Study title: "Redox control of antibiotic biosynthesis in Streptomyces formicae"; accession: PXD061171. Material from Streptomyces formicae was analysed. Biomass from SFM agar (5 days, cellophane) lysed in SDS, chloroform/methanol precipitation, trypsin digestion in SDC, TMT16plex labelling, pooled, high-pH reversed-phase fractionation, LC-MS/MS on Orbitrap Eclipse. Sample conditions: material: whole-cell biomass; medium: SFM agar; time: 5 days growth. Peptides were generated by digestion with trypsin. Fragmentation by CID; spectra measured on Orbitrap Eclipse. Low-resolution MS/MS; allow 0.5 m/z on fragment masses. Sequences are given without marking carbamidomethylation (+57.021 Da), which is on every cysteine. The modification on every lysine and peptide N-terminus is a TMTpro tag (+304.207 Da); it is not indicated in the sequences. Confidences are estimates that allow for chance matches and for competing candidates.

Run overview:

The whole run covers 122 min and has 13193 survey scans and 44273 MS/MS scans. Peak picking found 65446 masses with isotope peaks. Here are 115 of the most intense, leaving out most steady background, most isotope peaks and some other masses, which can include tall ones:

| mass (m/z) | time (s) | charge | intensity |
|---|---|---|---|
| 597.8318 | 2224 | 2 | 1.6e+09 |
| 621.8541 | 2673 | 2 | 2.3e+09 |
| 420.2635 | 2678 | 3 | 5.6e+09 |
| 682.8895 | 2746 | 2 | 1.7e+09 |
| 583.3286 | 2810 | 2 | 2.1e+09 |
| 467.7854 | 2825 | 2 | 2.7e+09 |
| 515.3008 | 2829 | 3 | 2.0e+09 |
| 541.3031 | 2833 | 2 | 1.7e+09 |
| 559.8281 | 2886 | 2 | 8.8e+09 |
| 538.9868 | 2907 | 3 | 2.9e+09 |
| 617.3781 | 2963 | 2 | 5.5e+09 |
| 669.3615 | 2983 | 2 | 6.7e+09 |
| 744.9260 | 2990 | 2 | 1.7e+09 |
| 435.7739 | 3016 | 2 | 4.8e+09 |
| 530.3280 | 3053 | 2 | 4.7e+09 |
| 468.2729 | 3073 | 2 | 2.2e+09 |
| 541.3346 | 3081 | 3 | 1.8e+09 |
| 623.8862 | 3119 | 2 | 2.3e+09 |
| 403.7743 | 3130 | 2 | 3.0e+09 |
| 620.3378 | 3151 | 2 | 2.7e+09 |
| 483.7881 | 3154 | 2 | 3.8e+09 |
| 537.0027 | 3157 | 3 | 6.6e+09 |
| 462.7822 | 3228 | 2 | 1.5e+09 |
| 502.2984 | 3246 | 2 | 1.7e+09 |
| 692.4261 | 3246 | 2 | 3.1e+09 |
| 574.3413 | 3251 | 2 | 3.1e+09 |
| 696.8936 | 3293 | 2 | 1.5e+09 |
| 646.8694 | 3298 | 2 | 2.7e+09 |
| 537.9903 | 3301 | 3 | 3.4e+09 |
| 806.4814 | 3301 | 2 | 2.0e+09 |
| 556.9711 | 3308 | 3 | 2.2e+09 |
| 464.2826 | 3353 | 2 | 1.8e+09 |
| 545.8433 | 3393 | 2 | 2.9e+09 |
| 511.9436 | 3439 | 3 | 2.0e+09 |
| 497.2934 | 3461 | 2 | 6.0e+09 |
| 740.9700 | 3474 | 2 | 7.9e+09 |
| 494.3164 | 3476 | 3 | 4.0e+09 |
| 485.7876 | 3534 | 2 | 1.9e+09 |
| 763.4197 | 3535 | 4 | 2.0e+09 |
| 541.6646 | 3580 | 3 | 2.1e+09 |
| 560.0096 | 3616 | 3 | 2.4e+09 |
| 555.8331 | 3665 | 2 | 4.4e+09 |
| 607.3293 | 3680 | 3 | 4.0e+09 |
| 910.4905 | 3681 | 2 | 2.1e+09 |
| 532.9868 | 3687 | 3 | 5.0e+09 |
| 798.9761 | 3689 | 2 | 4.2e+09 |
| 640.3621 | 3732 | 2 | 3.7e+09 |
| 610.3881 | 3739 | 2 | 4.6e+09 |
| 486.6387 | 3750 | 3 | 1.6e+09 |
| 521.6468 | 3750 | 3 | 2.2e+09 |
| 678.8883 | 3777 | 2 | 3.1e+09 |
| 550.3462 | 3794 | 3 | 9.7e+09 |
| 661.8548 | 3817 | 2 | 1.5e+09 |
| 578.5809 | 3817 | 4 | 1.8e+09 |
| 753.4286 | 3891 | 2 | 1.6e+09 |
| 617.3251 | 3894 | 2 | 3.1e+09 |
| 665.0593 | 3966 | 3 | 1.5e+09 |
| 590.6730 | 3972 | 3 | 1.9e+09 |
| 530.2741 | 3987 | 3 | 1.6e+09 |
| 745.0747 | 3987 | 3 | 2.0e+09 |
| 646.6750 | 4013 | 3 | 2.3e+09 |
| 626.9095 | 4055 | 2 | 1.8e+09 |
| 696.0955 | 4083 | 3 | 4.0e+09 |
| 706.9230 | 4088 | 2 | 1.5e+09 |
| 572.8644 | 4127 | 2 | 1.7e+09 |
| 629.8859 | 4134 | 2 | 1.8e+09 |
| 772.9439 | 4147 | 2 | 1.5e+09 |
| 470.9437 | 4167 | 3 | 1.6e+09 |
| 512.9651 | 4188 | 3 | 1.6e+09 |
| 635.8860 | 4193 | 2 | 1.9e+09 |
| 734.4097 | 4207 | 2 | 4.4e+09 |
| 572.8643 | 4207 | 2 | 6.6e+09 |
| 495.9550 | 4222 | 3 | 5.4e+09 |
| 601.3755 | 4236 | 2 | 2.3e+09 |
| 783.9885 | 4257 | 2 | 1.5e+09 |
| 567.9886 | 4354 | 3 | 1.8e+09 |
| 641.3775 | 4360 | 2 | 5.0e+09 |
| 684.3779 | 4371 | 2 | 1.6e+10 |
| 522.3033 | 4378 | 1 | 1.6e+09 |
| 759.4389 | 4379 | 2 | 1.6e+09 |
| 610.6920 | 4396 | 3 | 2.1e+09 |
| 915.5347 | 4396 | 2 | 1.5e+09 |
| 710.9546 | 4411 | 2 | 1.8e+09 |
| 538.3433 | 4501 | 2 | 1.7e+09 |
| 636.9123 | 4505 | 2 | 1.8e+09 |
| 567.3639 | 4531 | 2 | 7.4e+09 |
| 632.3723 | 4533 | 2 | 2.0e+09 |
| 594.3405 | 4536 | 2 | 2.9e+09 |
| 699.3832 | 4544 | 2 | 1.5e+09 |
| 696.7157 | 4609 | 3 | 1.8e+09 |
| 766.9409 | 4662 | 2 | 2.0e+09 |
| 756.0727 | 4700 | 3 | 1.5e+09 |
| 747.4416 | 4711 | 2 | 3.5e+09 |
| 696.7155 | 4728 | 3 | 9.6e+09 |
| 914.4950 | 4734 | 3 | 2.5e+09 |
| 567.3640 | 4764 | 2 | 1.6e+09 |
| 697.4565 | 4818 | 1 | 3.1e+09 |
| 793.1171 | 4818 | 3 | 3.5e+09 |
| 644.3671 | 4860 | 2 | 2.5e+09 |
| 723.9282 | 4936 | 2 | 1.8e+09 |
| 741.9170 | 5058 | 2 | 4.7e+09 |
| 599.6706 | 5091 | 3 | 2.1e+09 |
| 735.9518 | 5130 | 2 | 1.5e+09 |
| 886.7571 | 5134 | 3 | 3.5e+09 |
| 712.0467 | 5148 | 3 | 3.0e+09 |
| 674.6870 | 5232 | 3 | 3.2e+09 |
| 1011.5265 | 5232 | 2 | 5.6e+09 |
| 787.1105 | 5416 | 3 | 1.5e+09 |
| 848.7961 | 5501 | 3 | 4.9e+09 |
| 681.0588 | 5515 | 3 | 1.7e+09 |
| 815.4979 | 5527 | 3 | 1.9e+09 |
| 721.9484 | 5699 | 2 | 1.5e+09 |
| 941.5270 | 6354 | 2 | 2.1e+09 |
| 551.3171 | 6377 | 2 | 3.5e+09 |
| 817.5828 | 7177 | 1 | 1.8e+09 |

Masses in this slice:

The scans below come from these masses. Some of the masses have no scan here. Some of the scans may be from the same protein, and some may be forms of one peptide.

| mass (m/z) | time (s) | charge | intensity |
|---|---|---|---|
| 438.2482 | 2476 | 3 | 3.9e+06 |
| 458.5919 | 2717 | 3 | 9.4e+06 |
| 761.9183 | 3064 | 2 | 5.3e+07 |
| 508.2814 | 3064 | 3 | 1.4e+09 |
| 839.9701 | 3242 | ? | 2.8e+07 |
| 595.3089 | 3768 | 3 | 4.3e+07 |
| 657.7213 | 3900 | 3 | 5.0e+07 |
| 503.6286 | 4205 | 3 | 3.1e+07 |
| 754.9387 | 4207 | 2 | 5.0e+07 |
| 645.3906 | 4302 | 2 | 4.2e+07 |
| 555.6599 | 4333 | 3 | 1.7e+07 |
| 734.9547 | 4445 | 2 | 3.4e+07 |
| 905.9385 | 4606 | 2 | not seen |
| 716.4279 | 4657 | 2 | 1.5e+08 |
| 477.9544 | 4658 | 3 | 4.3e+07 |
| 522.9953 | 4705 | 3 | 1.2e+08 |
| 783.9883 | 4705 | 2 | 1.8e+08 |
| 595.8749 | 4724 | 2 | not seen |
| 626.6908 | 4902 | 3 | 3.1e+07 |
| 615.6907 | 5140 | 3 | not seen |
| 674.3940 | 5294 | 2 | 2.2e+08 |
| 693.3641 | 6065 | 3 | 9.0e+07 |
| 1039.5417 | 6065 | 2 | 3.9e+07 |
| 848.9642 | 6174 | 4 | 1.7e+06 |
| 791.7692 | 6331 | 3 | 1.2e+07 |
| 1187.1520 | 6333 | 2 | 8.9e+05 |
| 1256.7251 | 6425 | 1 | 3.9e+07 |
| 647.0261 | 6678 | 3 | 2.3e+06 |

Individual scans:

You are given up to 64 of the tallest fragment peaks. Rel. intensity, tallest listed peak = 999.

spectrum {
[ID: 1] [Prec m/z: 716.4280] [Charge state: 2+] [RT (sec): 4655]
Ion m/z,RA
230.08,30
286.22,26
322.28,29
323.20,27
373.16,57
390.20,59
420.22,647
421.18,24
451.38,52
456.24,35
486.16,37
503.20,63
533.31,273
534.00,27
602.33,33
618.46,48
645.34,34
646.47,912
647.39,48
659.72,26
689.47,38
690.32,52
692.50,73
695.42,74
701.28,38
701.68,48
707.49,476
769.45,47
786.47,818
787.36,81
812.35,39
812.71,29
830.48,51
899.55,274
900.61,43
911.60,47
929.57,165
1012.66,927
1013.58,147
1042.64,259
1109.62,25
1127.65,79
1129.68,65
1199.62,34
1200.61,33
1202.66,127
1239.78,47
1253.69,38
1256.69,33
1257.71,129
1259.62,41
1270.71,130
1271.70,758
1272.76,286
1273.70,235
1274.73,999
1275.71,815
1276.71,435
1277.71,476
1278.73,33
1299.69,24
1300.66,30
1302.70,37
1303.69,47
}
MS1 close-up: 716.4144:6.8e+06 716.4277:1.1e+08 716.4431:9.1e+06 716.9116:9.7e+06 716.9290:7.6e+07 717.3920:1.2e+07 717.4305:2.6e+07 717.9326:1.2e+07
Assigned peaks: 390.20 [y3], 503.20 [y4], 602.33 [y5], 689.47 [y6], 786.47 [y7], 899.55 [y8], 1012.66 [y9], 420.22 [b1], 533.31 [b2], 646.47 [b3], 830.48 [b5], 929.57 [b6], 1042.64 [b7], 1129.68 [b8], 1257.71 [b9], 286.22 [y2-17], 373.16 [y3-17], 769.45 [y7-17], 911.60 [b6-18], 1239.78 [b9-18], 618.46 [a3], 707.49 [prec-18^2], 421.18 [b1 iso1], 647.39 [b3 iso1], 787.36 [y7 iso1], 900.61 [y8 iso1], 1013.58 [y9 iso1]
Match: DLLPSVISQR
Match probability: 99%
Close rivals: none in contention

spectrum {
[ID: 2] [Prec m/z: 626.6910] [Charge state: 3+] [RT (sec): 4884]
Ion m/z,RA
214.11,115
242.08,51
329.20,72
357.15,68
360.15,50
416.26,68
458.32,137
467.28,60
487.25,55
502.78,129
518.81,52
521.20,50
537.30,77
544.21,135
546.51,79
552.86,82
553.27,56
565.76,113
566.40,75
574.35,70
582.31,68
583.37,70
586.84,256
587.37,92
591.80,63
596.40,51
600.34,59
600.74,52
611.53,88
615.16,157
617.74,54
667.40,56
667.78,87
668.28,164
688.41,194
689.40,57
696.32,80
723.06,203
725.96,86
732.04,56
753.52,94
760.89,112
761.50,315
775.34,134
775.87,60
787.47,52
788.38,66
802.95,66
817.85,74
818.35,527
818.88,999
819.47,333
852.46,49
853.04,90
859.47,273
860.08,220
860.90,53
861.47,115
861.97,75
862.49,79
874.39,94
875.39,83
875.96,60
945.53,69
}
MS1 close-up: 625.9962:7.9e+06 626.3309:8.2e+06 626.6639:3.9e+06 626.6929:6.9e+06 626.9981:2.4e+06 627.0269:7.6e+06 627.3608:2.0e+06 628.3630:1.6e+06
Assigned peaks: 416.26 [y3], 487.25 [y4], 574.35 [y5], 688.41 [y6], 787.47 [y7], 874.39 [y8], 945.53 [y9], 566.40 [y11^2], 502.78 [b7^2], 546.51 [b8^2], 696.32 [b11^2], 732.04 [b12^2], 852.46 [b14^2], 586.84 [b9-18^2], 723.06 [b12-18^2], 689.40 [y6 iso1]
Match: LIDTSVASVNSALQR
Match probability: 90%
Close rivals: none in contention

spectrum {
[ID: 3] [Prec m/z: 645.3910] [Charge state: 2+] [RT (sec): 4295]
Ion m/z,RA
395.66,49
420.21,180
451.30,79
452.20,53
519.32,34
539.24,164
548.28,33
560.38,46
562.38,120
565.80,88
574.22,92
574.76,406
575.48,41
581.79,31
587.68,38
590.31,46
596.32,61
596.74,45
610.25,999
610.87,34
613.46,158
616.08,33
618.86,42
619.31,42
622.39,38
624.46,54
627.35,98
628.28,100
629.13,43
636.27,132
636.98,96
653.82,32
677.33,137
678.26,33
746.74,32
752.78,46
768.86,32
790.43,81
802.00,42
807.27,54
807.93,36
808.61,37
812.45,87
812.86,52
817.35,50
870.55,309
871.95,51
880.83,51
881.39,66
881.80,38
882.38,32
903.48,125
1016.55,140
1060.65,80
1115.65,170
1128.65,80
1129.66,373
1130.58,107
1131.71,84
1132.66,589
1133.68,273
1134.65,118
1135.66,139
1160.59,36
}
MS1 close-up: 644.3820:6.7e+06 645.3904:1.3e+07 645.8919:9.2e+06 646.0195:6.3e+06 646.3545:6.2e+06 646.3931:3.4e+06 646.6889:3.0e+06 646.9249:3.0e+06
Assigned peaks: 613.46 [y5], 870.55 [y7], 420.21 [b1], 548.28 [b2], 677.33 [b3], 790.43 [b4], 903.48 [b5], 1016.55 [b6], 1115.65 [b7], 596.32 [y5-17], 636.27 [prec-18^2], 678.26 [b3 iso1]
Match: DQELLLVR
Match probability: 99%
Close rivals: none in contention

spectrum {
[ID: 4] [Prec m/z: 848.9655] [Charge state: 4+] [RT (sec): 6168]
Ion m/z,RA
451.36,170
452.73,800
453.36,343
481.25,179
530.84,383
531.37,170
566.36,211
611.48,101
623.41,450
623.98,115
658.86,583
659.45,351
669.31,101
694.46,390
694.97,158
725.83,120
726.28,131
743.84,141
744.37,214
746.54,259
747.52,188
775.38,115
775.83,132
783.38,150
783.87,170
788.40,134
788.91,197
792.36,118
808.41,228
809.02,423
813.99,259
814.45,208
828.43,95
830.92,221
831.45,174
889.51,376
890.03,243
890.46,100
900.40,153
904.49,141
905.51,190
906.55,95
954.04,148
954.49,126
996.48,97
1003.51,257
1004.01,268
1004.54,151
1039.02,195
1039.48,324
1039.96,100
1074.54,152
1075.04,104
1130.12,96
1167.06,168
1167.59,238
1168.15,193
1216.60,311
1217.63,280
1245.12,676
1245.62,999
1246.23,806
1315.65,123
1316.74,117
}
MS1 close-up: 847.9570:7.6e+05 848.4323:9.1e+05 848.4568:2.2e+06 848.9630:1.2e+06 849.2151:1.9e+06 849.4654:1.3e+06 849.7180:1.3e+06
Assigned peaks: 451.36 [y1], 611.48 [y2], 904.49 [y5], 452.73 [y5^2], 1245.62 [y8], 623.41 [y8^2], 658.86 [y9^2], 694.46 [y10^2], 808.41 [y12^2], 889.51 [b13^2], 954.04 [b14^2], 1003.51 [b15^2], 1039.48 [b16^2], 1074.54 [b17^2], 1167.06 [b19^2], 1245.12 [b20^2]
Match: ALELAQEYDLDLVEVAANARPPVCK
Match probability: 90%
Close rivals: none in contention

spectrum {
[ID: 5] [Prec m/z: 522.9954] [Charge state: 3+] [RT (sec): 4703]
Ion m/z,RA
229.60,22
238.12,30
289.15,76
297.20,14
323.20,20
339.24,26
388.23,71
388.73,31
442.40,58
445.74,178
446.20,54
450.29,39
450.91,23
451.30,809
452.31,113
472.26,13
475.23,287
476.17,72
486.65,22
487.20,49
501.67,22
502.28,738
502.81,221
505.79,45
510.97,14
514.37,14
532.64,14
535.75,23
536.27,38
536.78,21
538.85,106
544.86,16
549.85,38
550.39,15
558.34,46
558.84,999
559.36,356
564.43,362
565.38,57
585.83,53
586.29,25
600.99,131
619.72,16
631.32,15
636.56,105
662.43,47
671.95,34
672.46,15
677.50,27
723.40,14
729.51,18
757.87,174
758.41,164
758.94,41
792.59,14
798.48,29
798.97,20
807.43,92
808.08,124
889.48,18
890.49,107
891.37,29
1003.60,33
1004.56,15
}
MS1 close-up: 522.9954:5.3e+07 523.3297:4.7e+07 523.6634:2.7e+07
Assigned peaks: 451.30 [y1], 564.43 [y2], 677.50 [y3], 792.59 [y4], 662.43 [b4], 890.49 [b6], 445.74 [b6^2], 1003.60 [b7], 502.28 [b7^2], 558.84 [b8^2], 758.41 [b5-17], 452.31 [y1 iso1], 565.38 [y2 iso1], 891.37 [b6 iso1], 1004.56 [b7 iso1]
Match: NATALDLIK
Match probability: 90%
Close rivals: M(ox)PLVEIIK (prob. 5%)

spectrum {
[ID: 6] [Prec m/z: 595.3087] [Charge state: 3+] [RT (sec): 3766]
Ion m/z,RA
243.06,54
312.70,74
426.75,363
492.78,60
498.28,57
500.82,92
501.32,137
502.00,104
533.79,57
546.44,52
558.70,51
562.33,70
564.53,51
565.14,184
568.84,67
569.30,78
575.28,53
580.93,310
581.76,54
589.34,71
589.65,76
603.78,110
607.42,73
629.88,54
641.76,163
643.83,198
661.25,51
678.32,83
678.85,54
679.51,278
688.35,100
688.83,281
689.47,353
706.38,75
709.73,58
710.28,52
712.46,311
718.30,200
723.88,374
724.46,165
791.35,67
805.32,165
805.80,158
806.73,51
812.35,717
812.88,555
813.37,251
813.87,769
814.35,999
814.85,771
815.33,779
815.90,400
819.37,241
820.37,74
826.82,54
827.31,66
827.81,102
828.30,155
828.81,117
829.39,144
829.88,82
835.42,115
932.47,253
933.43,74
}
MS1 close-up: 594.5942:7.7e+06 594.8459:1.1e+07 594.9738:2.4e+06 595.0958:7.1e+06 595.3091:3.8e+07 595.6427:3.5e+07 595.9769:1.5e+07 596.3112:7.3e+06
Assigned peaks: 498.28 [y3], 661.25 [y4], 718.30 [y5], 819.37 [y6], 932.47 [y7], 580.93 [y9^2], 312.70 [b2^2], 426.75 [b4^2], 533.79 [b6^2], 562.33 [b7^2], 643.83 [b8^2], 723.88 [b9^2], 805.32 [b10^2], 607.42 [b2-17], 706.38 [b3-17], 835.42 [b4-17], 820.37 [y6 iso1], 933.43 [y7 iso1]
Match: YRVELTGYCYR
Match probability: 99%
Close rivals: none in contention

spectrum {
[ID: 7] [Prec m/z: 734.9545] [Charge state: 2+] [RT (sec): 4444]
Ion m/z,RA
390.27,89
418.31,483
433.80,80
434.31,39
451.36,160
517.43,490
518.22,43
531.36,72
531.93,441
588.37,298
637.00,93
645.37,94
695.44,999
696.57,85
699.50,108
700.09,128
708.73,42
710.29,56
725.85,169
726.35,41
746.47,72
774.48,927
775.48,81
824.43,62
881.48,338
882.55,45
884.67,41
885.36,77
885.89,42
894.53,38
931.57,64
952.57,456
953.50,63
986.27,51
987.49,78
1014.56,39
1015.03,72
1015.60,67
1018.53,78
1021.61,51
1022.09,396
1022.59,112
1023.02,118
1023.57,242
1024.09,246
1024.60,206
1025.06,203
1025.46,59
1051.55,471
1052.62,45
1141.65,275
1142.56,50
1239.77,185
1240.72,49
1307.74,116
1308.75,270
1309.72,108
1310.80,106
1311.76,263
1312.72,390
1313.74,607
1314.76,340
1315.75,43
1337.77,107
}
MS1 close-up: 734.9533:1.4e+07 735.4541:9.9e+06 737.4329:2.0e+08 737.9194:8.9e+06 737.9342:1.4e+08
Assigned peaks: 451.36 [y1], 695.44 [y3], 824.43 [y4], 881.48 [y5], 952.57 [y6], 1051.55 [y7], 418.31 [b1], 517.43 [b2], 588.37 [b3], 645.37 [b4], 774.48 [b5], 1018.53 [b7], 434.31 [y1-17], 390.27 [a1], 746.47 [a5], 725.85 [prec-18^2], 696.57 [y3 iso1], 775.48 [b5 iso1], 882.55 [y5 iso1], 953.50 [y6 iso1], 1052.62 [y7 iso1]
Match: LVAGEPFK
Match probability: 99%
Close rivals: none in contention

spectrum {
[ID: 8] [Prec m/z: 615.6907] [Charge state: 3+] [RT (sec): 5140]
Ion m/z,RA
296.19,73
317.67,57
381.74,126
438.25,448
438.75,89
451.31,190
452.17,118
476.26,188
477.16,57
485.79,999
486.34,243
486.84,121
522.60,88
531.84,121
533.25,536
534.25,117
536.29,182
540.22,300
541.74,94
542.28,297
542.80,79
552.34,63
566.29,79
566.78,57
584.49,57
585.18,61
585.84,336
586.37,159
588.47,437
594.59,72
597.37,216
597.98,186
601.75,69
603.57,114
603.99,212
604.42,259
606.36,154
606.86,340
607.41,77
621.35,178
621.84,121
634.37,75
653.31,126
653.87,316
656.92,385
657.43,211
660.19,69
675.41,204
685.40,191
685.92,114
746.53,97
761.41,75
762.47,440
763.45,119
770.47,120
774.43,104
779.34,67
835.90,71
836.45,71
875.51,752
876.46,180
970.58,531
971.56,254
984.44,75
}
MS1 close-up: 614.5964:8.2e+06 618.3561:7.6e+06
Assigned peaks: 476.26 [y4], 533.25 [y5], 604.42 [y6], 675.41 [y7], 774.43 [y8], 970.58 [y10], 485.79 [y10^2], 542.28 [y11^2], 634.37 [b3], 762.47 [b4], 875.51 [b5], 536.29 [b7^2], 585.84 [b8^2], 621.35 [b9^2], 656.92 [b10^2], 685.40 [b11^2], 770.47 [b13^2], 835.90 [b14^2], 606.36 [a3 or y12^2], 477.16 [y4 iso1], 534.25 [y5 iso1], 763.45 [b4 iso1], 876.46 [b5 iso1], 971.56 [y10 iso1]
Match: ETVQIPVVAAGGLMR
Match probability: 99%
Close rivals: none in contention

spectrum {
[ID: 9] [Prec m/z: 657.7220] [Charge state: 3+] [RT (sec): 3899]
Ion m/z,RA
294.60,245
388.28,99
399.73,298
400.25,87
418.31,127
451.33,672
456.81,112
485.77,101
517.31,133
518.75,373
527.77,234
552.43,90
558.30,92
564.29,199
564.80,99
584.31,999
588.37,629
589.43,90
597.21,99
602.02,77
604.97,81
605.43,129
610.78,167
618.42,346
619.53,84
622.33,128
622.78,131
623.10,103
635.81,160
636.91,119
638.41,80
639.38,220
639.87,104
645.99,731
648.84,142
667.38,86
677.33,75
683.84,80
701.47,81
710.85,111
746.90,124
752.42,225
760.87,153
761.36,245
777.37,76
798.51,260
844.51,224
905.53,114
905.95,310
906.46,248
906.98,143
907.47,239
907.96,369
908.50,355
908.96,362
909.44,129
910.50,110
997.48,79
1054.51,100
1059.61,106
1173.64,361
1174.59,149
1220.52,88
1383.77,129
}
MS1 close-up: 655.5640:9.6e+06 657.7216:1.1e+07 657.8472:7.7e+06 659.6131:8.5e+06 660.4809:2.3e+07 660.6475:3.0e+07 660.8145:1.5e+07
Assigned peaks: 451.33 [y1], 588.37 [y2], 701.47 [y3], 798.51 [y4], 399.73 [y4^2], 456.81 [y5^2], 564.29 [y8^2], 677.33 [y10^2], 777.37 [y12^2], 518.75 [y12^3], 418.31 [b1], 517.31 [b2], 618.42 [b3], 844.51 [b5], 1059.61 [b8], 1173.64 [b9], 635.81 [b10^2], 1383.77 [b11], 760.87 [b12^2], 485.77 [b7-18^2 or y11^3], 589.43 [y2 iso1], 619.53 [b3 iso1], 1174.59 [b9 iso1]
Match: LVTPESGANPLHK
Match probability: 99%
Close rivals: none in contention

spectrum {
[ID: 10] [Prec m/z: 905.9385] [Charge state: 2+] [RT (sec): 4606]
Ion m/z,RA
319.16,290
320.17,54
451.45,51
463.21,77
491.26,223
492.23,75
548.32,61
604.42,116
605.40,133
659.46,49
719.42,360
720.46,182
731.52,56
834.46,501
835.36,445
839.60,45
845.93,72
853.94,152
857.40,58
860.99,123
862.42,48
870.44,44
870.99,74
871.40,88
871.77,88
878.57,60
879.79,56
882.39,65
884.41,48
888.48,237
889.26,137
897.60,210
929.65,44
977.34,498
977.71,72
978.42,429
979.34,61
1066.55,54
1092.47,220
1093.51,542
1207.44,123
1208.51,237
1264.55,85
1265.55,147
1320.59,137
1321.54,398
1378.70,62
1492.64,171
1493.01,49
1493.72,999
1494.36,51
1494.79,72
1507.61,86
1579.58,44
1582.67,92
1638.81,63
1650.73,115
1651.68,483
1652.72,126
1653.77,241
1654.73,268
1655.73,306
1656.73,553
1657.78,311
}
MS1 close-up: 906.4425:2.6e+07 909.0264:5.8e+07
Assigned peaks: 319.16 [y3], 977.34 [y9], 1092.47 [y10], 1207.44 [y11], 1320.59 [y12], 491.26 [b1], 719.42 [b3], 834.46 [b4], 1264.55 [b8], 1492.64 [b10], 463.21 [a1], 604.42 [b2 or y11^2], 888.48 [y8-18 or b5-17], 492.23 [b1 iso1], 720.46 [b3 iso1]
Match: WLDDACAQLDGSR
Match probability: 99%
Close rivals: none in contention

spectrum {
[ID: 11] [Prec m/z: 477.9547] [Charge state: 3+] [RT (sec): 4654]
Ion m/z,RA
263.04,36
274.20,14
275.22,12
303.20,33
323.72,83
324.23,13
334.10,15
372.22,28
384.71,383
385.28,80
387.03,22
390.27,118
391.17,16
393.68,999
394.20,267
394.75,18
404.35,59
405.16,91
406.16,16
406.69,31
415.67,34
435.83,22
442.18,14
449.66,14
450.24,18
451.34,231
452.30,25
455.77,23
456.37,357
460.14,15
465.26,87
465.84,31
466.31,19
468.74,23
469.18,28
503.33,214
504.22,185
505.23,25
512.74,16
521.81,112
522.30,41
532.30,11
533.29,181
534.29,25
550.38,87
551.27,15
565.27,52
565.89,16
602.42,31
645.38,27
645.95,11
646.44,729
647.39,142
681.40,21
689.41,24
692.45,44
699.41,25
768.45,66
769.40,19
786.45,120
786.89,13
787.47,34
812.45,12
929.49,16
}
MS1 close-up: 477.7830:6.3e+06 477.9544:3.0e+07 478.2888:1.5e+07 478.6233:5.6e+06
The same neutral mass as scan 1, at another charge and at about the same time. Shared peaks include scan 1's b2, b3, y3, y4, y5, y6 and y7.
Assigned peaks: 303.20 [y2], 390.27 [y3], 503.33 [y4], 602.42 [y5], 689.41 [y6], 786.45 [y7], 393.68 [y7^2], 533.29 [b2], 646.44 [b3], 323.72 [b3^2], 465.26 [b6^2], 521.81 [b7^2], 768.45 [y7-18], 384.71 [y7-18^2], 456.37 [b6-18^2], 391.17 [y3 iso1], 534.29 [b2 iso1], 647.39 [b3 iso1], 769.40 [y7-18 iso1]
Match: DLLPSVISQR
Match probability: 99%
Close rivals: none in contention

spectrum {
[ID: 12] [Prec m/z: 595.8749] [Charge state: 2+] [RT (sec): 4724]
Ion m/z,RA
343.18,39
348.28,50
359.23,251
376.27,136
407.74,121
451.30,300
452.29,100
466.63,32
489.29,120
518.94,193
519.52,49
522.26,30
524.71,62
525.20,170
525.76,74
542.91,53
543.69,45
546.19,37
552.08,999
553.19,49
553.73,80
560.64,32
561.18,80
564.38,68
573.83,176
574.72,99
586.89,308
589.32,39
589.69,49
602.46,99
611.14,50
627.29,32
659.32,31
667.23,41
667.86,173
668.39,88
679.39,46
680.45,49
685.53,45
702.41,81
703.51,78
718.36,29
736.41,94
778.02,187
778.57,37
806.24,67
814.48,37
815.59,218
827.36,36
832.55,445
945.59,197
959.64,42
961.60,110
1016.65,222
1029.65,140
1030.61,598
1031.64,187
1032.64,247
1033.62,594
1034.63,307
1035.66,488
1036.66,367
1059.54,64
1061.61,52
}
Assigned peaks: 359.23 [y3], 589.32 [y5], 702.41 [y6], 815.59 [y7], 376.27 [b1], 489.29 [b2], 602.46 [b3], 703.51 [b4], 832.55 [b5], 945.59 [b6], 1016.65 [b7], 814.48 [b5-18], 348.28 [a1], 586.89 [prec-18^2]
Match: ALLTELAR
Match probability: 99%
Close rivals: none in contention

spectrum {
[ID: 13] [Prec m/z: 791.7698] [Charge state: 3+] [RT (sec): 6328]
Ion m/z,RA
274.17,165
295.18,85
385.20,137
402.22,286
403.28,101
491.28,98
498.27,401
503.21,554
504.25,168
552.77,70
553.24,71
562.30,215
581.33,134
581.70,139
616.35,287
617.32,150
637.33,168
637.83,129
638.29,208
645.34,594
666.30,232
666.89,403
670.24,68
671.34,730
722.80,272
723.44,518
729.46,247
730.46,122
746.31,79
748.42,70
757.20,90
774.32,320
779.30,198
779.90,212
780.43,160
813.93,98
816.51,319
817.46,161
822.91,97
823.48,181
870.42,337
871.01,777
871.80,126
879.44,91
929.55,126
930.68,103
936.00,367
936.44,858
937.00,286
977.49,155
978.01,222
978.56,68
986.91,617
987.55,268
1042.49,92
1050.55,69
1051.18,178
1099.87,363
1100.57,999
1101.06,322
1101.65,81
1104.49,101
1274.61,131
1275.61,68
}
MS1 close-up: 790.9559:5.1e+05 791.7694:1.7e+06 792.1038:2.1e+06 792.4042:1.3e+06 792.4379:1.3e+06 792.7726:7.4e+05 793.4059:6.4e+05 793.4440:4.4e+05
Assigned peaks: 274.17 [y2], 402.22 [y3], 503.21 [y4], 616.35 [y5], 729.46 [y6], 816.51 [y7], 929.55 [y8], 671.34 [y13^2], 757.20 [y15^2], 1104.49 [b8], 553.24 [b8^2], 1274.61 [b10], 638.29 [b10^2], 666.30 [b11^2], 722.80 [b12^2], 779.90 [b13^2], 822.91 [b14^2], 879.44 [b15^2], 936.44 [b16^2], 986.91 [b17^2], 1050.55 [b18^2], 1100.57 [b19^2], 385.20 [y3-17], 813.93 [b14-18^2], 870.42 [b15-18^2], 977.49 [y19^2 or b17-18^2], 403.28 [y3 iso1], 504.25 [y4 iso1], 617.32 [y5 iso1], 730.46 [y6 iso1], 817.46 [y7 iso1], 1275.61 [b10 iso1]
Match: DNPETDGAGIGLLSLITQVR
Match probability: 99%
Close rivals: none in contention

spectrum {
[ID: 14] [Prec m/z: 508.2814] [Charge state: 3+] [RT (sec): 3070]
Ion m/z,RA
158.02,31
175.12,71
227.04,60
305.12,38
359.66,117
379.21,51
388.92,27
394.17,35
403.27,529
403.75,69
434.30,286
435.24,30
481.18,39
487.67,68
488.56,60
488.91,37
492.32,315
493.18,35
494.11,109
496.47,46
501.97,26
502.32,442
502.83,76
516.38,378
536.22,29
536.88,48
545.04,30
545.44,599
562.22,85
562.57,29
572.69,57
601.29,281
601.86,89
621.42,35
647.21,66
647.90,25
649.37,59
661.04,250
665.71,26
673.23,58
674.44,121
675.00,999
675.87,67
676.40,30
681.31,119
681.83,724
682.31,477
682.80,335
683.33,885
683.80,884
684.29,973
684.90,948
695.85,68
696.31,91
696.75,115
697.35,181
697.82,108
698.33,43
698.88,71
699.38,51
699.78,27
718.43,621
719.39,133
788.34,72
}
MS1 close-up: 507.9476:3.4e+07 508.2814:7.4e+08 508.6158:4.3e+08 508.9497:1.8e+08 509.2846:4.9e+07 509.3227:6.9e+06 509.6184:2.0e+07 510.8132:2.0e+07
Assigned peaks: 175.12 [y1], 379.21 [y3], 492.32 [y4], 718.43 [y6], 359.66 [y6^2], 545.44 [y9^2], 434.30 [b1], 562.22 [b2], 649.37 [b3], 403.27 [b4^2], 516.38 [b6^2], 601.29 [b8^2], 675.00 [b9^2], 502.32 [prec-18^3], 435.24 [b1 iso1], 493.18 [y4 iso1], 719.39 [y6 iso1]
Match: EQSRPELGFR
Match probability: 99%
Close rivals: none in contention

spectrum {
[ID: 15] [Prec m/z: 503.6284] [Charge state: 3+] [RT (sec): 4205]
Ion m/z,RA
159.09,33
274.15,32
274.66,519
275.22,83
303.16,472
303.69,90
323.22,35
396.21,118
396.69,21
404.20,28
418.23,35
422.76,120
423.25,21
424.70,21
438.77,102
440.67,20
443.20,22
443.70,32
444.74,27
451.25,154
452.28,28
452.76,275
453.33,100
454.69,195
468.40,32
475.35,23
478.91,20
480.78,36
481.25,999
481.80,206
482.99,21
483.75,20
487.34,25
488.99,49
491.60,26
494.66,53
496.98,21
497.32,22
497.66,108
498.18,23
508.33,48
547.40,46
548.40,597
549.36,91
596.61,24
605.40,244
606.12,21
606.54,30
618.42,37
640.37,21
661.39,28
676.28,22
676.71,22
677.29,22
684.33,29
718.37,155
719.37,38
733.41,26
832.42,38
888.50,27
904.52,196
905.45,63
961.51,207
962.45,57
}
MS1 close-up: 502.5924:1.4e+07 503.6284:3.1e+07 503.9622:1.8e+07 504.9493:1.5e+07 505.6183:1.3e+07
Assigned peaks: 451.25 [y1], 548.40 [y2], 274.66 [y2^2], 605.40 [y3], 303.16 [y3^2], 396.21 [y4^2], 488.99 [y7^2], 418.23 [b1], 661.39 [b4], 718.37 [b5], 904.52 [b6], 452.76 [b6^2], 961.51 [b7], 481.25 [b7^2], 888.50 [y6-17], 497.66 [prec-18^3], 159.09 [imm. W], 452.28 [y1 iso1], 549.36 [y2 iso1], 719.37 [b5 iso1], 962.45 [b7 iso1]
Match: LDAGGWGPK
Match probability: 99%
Close rivals: none in contention

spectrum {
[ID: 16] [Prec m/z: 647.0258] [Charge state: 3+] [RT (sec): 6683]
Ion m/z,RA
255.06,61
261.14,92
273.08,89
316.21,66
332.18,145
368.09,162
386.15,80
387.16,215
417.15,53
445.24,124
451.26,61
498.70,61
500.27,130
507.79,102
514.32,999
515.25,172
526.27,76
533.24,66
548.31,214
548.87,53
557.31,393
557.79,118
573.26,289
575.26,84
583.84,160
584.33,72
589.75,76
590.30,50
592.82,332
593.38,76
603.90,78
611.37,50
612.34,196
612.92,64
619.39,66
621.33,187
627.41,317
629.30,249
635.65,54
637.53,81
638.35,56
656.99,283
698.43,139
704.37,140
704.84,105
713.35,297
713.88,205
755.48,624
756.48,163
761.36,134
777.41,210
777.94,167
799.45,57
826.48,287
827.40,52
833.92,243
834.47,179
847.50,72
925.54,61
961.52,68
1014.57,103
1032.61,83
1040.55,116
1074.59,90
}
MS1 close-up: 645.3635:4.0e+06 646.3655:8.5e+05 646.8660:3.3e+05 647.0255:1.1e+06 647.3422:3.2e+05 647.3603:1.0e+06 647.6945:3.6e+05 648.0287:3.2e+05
Assigned peaks: none
Match: none found

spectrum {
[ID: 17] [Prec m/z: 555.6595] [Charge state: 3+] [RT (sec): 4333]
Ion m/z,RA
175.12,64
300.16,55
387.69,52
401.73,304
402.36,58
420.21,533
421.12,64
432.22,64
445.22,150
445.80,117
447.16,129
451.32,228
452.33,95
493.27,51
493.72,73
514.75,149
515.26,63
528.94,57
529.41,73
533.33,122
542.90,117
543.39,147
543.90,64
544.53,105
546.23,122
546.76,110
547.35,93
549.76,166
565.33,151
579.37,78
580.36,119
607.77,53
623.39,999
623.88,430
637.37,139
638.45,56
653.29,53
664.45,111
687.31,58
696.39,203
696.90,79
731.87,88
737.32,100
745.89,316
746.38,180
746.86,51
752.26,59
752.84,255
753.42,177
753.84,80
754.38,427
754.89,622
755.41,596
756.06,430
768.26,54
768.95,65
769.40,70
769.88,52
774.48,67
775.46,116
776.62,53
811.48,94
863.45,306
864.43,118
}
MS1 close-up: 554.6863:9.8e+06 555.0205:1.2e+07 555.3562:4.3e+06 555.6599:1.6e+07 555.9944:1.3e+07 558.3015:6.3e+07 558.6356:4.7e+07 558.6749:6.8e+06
Assigned peaks: 175.12 [y1], 637.37 [y5], 863.45 [y7], 432.22 [y7^2], 623.39 [y10^2], 420.21 [b1], 533.33 [b2], 401.73 [b4^2], 514.75 [b6^2], 696.39 [b9^2], 745.89 [b10^2], 549.76 [prec-18^3], 421.12 [b1 iso1], 638.45 [y5 iso1], 864.43 [y7 iso1]
Match: DLLRPELYSVR
Match probability: 95%
Close rivals: none in contention

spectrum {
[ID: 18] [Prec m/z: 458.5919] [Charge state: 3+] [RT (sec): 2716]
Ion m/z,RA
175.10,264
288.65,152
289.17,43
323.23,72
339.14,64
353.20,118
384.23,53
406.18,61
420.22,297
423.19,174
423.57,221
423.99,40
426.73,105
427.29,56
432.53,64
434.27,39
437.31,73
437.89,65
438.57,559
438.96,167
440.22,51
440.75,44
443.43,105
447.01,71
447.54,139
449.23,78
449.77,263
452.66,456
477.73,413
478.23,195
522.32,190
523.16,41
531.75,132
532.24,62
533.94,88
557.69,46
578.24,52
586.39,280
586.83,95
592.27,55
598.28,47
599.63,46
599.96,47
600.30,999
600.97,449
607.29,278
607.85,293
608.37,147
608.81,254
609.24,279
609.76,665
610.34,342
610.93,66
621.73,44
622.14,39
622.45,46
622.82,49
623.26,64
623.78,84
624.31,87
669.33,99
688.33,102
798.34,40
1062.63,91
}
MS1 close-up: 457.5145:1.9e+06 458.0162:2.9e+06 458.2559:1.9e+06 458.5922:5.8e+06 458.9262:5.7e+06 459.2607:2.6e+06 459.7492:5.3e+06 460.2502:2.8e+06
Assigned peaks: 175.10 [y1], 522.32 [y4], 669.33 [y5], 798.34 [y6], 477.73 [y7^2], 420.22 [b1], 288.65 [b2^2], 353.20 [b3^2], 426.73 [b4^2], 1062.63 [b6], 531.75 [b6^2], 600.30 [b7^2], 688.33 [b3-17], 452.66 [prec-18^3], 523.16 [y4 iso1]
Match: DREFPLHR
Match probability: 99%
Close rivals: none in contention

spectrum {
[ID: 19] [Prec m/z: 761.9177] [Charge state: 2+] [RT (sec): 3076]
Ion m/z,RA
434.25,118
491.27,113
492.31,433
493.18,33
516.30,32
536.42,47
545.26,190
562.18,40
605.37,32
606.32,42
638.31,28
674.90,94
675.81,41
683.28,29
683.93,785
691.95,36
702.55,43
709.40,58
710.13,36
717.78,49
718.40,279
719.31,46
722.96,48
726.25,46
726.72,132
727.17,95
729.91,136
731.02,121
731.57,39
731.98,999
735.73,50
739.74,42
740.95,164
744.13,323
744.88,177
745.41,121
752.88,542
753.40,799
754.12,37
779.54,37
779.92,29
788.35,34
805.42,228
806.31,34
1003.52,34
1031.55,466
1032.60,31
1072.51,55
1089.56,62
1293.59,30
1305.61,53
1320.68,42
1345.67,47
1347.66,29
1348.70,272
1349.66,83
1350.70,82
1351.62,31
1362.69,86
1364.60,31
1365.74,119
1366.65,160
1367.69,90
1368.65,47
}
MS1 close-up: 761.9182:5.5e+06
Same neutral mass as scan 14, in a different charge state and at about the same time. Shared peaks include scan 14's b1, b2, b9^2, y4 and y6.
Assigned peaks: 492.31 [y4], 718.40 [y6], 1089.56 [y9], 434.25 [b1], 562.18 [b2], 805.42 [b4], 1031.55 [b6], 1348.70 [b9], 674.90 [b9^2], 1072.51 [y9-17], 545.26 [b2-17], 788.35 [b4-17], 1003.52 [a6], 1320.68 [a9], 753.40 [prec-18^2], 493.18 [y4 iso1], 719.31 [y6 iso1], 806.31 [b4 iso1], 1032.60 [b6 iso1], 1349.66 [b9 iso1]
Match: EQSRPELGFR
Match probability: 98%
Close rivals: none in contention

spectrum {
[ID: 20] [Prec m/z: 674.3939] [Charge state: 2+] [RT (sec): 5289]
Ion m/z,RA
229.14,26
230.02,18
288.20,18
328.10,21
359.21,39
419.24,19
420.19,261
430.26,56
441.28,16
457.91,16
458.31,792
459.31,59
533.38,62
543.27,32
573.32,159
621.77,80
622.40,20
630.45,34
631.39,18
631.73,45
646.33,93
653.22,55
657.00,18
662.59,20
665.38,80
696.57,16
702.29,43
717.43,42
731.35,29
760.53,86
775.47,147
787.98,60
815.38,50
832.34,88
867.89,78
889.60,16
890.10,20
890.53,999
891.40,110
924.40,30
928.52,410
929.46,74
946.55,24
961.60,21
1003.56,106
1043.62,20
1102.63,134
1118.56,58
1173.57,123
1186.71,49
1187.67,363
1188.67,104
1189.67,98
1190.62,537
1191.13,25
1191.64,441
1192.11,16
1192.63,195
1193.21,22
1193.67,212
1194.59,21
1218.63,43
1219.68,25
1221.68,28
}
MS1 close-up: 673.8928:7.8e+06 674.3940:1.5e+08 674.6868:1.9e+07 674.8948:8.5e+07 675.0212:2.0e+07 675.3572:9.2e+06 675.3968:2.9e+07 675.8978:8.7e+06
Assigned peaks: 458.31 [y4], 573.32 [y5], 702.29 [y6], 815.38 [y7], 928.52 [y8], 420.19 [b1], 533.38 [b2], 646.33 [b3], 775.47 [b4], 890.53 [b5], 1003.56 [b6], 1102.63 [b7], 1173.57 [b8], 229.14 [y2-17], 328.10 [y3-17], 441.28 [y4-17], 665.38 [prec-18^2], 459.31 [y4 iso1], 891.40 [b5 iso1], 929.46 [y8 iso1]
Match: DLLEDIVAR
Match probability: 99%
Close rivals: none in contention

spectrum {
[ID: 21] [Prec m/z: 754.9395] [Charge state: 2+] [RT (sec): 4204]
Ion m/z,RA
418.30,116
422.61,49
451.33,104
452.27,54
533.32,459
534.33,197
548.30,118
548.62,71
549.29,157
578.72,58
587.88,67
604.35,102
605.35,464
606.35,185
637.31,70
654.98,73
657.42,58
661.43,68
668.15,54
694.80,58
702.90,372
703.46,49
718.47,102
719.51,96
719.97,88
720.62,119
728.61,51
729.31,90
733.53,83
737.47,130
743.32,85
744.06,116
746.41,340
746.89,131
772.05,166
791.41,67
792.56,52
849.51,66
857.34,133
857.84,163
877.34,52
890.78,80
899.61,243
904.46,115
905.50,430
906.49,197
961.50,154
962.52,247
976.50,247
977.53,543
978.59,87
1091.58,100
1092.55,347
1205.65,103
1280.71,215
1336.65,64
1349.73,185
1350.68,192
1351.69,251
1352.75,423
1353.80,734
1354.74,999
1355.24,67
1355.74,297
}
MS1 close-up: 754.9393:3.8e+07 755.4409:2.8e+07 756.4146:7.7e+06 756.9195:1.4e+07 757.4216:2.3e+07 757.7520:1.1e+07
The same neutral mass as scan 15, at another charge and at about the same time. Shared peaks include that scan's b1, b4, b5, b6, b7, y1, y2 and y3.
Assigned peaks: 451.33 [y1], 548.30 [y2], 605.35 [y3], 791.41 [y4], 905.50 [y6], 976.50 [y7], 1091.58 [y8], 418.30 [b1], 533.32 [b2], 604.35 [b3], 661.43 [b4], 718.47 [b5], 904.46 [b6], 961.50 [b7], 534.33 [b2 iso1], 606.35 [y3 iso1], 906.49 [y6 iso1]
Match: LDAGGWGPK
Match probability: 99%
Close rivals: none in contention

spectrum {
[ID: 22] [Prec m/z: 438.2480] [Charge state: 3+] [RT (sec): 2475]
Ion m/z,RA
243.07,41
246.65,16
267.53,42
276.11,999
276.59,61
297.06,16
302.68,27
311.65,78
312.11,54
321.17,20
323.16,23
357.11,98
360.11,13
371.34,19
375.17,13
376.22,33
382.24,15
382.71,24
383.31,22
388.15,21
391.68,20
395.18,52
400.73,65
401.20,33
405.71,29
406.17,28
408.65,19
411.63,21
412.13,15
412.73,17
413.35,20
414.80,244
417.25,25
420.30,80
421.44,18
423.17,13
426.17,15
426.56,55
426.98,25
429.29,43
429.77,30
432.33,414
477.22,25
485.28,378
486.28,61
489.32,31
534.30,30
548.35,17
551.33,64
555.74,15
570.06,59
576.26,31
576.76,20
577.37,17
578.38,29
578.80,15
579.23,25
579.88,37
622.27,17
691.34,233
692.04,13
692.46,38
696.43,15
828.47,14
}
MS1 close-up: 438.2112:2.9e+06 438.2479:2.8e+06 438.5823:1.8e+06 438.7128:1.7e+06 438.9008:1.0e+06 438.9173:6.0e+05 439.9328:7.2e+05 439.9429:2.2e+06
Assigned peaks: 388.15 [y3], 485.28 [y4], 243.07 [y4^2], 311.65 [y5^2], 376.22 [b1], 489.32 [b2], 576.26 [b3], 691.34 [b4], 828.47 [b5], 414.80 [b5^2], 432.33 [prec-18^3], 486.28 [y4 iso1]
Match: ALSDHPNVR
Match probability: 99%
Close rivals: none in contention

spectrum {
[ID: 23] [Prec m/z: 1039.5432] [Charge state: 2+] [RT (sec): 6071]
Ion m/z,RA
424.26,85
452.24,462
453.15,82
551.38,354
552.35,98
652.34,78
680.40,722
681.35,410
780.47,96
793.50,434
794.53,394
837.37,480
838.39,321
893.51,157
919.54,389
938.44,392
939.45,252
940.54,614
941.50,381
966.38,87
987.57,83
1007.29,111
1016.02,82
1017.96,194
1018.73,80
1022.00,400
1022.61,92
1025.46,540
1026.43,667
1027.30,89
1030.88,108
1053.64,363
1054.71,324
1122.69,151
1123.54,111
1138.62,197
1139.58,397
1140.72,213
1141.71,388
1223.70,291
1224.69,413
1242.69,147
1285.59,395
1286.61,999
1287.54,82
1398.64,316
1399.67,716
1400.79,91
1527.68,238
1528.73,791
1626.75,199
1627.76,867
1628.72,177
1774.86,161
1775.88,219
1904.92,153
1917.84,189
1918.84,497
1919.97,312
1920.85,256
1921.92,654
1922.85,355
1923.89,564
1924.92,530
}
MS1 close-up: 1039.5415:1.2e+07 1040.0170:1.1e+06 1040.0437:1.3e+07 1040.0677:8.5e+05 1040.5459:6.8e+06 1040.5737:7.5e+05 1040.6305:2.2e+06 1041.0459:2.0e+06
Assigned peaks: 837.37 [y7], 938.44 [y8], 1025.46 [y9], 1138.62 [y10], 1285.59 [y11], 1398.64 [y12], 1527.68 [y13], 1626.75 [y14], 452.24 [b1], 551.38 [b2], 680.40 [b3], 793.50 [b4], 940.54 [b5], 1053.64 [b6], 1774.86 [b13], 1122.69 [b7-18], 1223.70 [b8-18], 424.26 [a1], 652.34 [a3], 453.15 [b1 iso1], 552.35 [b2 iso1], 681.35 [b3 iso1], 838.39 [y7 iso1], 939.45 [y8 iso1], 941.50 [b5 iso1], 1123.54 [b7-18 iso1], 1775.88 [b13 iso1]
Match: FVEIFLSTPYSGEER
Match probability: 99%
Close rivals: none in contention

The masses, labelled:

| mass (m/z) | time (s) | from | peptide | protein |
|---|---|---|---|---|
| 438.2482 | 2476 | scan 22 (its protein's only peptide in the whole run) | ALSDHPNVR | Transcriptional regulator, LacI family (A0A291Q2R4) (rests on one peptide) |
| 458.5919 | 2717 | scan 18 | DREFPLHR | Sulfotransferase (A0A291Q2K0) |
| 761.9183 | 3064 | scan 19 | EQSRPELGFR | infC |
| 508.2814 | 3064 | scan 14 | EQSRPELGFR | infC |
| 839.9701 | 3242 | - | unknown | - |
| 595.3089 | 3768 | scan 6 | YRVELTGYCYR | RNA polymerase sigma-70 factor (A0A291QEY7) |
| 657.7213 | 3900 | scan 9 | LVTPESGANPLHK | Probable nitronate monooxygenase (A0A291Q843) |
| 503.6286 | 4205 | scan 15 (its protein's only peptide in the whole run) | LDAGGWGPK | Secreted protein (A0A291QMJ3) (rests on one peptide) |
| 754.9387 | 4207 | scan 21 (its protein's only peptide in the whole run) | LDAGGWGPK | Secreted protein (A0A291QMJ3) (rests on one peptide) |
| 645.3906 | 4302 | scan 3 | DQELLLVR | asparagine synthase (glutamine-hydrolyzing) (A0A291Q285) |
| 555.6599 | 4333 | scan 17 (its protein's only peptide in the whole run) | DLLRPELYSVR | Putative exported protease (A0A291QME0) (rests on one peptide) |
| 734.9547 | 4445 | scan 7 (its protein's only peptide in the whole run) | LVAGEPFK | Isovaleryl-CoA dehydrogenase (A0A291Q8X0) (rests on one peptide) |
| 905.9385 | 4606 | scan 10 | WLDDACAQLDGSR | Sulfotransferase (A0A291Q2K0) |
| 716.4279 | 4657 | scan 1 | DLLPSVISQR | asparagine synthase (glutamine-hydrolyzing) (A0A291Q285) |
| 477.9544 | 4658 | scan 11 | DLLPSVISQR | asparagine synthase (glutamine-hydrolyzing) (A0A291Q285) |
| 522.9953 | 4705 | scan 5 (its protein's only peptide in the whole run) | NATALDLIK | SIMPL domain-containing protein (A0A291Q5H4) (rests on one peptide) |
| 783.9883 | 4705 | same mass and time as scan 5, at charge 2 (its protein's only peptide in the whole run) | NATALDLIK | SIMPL domain-containing protein (A0A291Q5H4) (rests on one peptide) |
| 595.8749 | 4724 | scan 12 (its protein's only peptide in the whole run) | ALLTELAR | MBL fold metallo-hydrolase (A0ABY3WKR7) (rests on one peptide) |
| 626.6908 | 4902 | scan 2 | LIDTSVASVNSALQR | RNA polymerase sigma-70 factor (A0A291QEY7) |
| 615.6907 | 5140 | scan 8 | ETVQIPVVAAGGLMR | Probable nitronate monooxygenase (A0A291Q843) |
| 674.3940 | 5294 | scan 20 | DLLEDIVAR | asparagine synthase (glutamine-hydrolyzing) (A0A291Q285) |
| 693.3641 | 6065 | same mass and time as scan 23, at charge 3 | FVEIFLSTPYSGEER | Ribose-5-phosphate isomerase B (A0A291Q8M2) |
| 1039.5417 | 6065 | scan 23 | FVEIFLSTPYSGEER | Ribose-5-phosphate isomerase B (A0A291Q8M2) |
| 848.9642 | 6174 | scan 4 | ALELAQEYDLDLVEVAANARPPVCK | infC |
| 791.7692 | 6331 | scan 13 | DNPETDGAGIGLLSLITQVR | Probable nitronate monooxygenase (A0A291Q843) |
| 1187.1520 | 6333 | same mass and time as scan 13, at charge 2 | DNPETDGAGIGLLSLITQVR | Probable nitronate monooxygenase (A0A291Q843) |
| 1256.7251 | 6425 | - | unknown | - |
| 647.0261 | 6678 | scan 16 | unknown | - |

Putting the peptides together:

- Scans 1, 3, 11 and 20: 3 peptides of asparagine synthase (glutamine-hydrolyzing) (KY5_0589c, A0A291Q285). These scans cover residues 135-142, 243-251 and 527-536 of its 612 residues.
- Scans 2 and 6: 2 peptides of RNA polymerase sigma-70 factor (KY5_5026c, A0A291QEY7). These scans cover residues 18-28 and 168-182 of its 327 residues.
- Scans 4, 14 and 19: 2 peptides of Translation initiation factor IF-3 (infC, A0A291Q4J1). These scans cover residues 19-43 and 111-120 of its 205 residues.
- Scans 8, 9 and 13: 3 peptides of Probable nitronate monooxygenase (KY5_2668c, A0A291Q843). These scans cover residues 168-202 and 224-236 of its 343 residues.
- Scans 10 and 18: 2 peptides of Sulfotransferase (KY5_0676, A0A291Q2K0). These scans cover residues 238-245 and 300-312 of its 342 residues.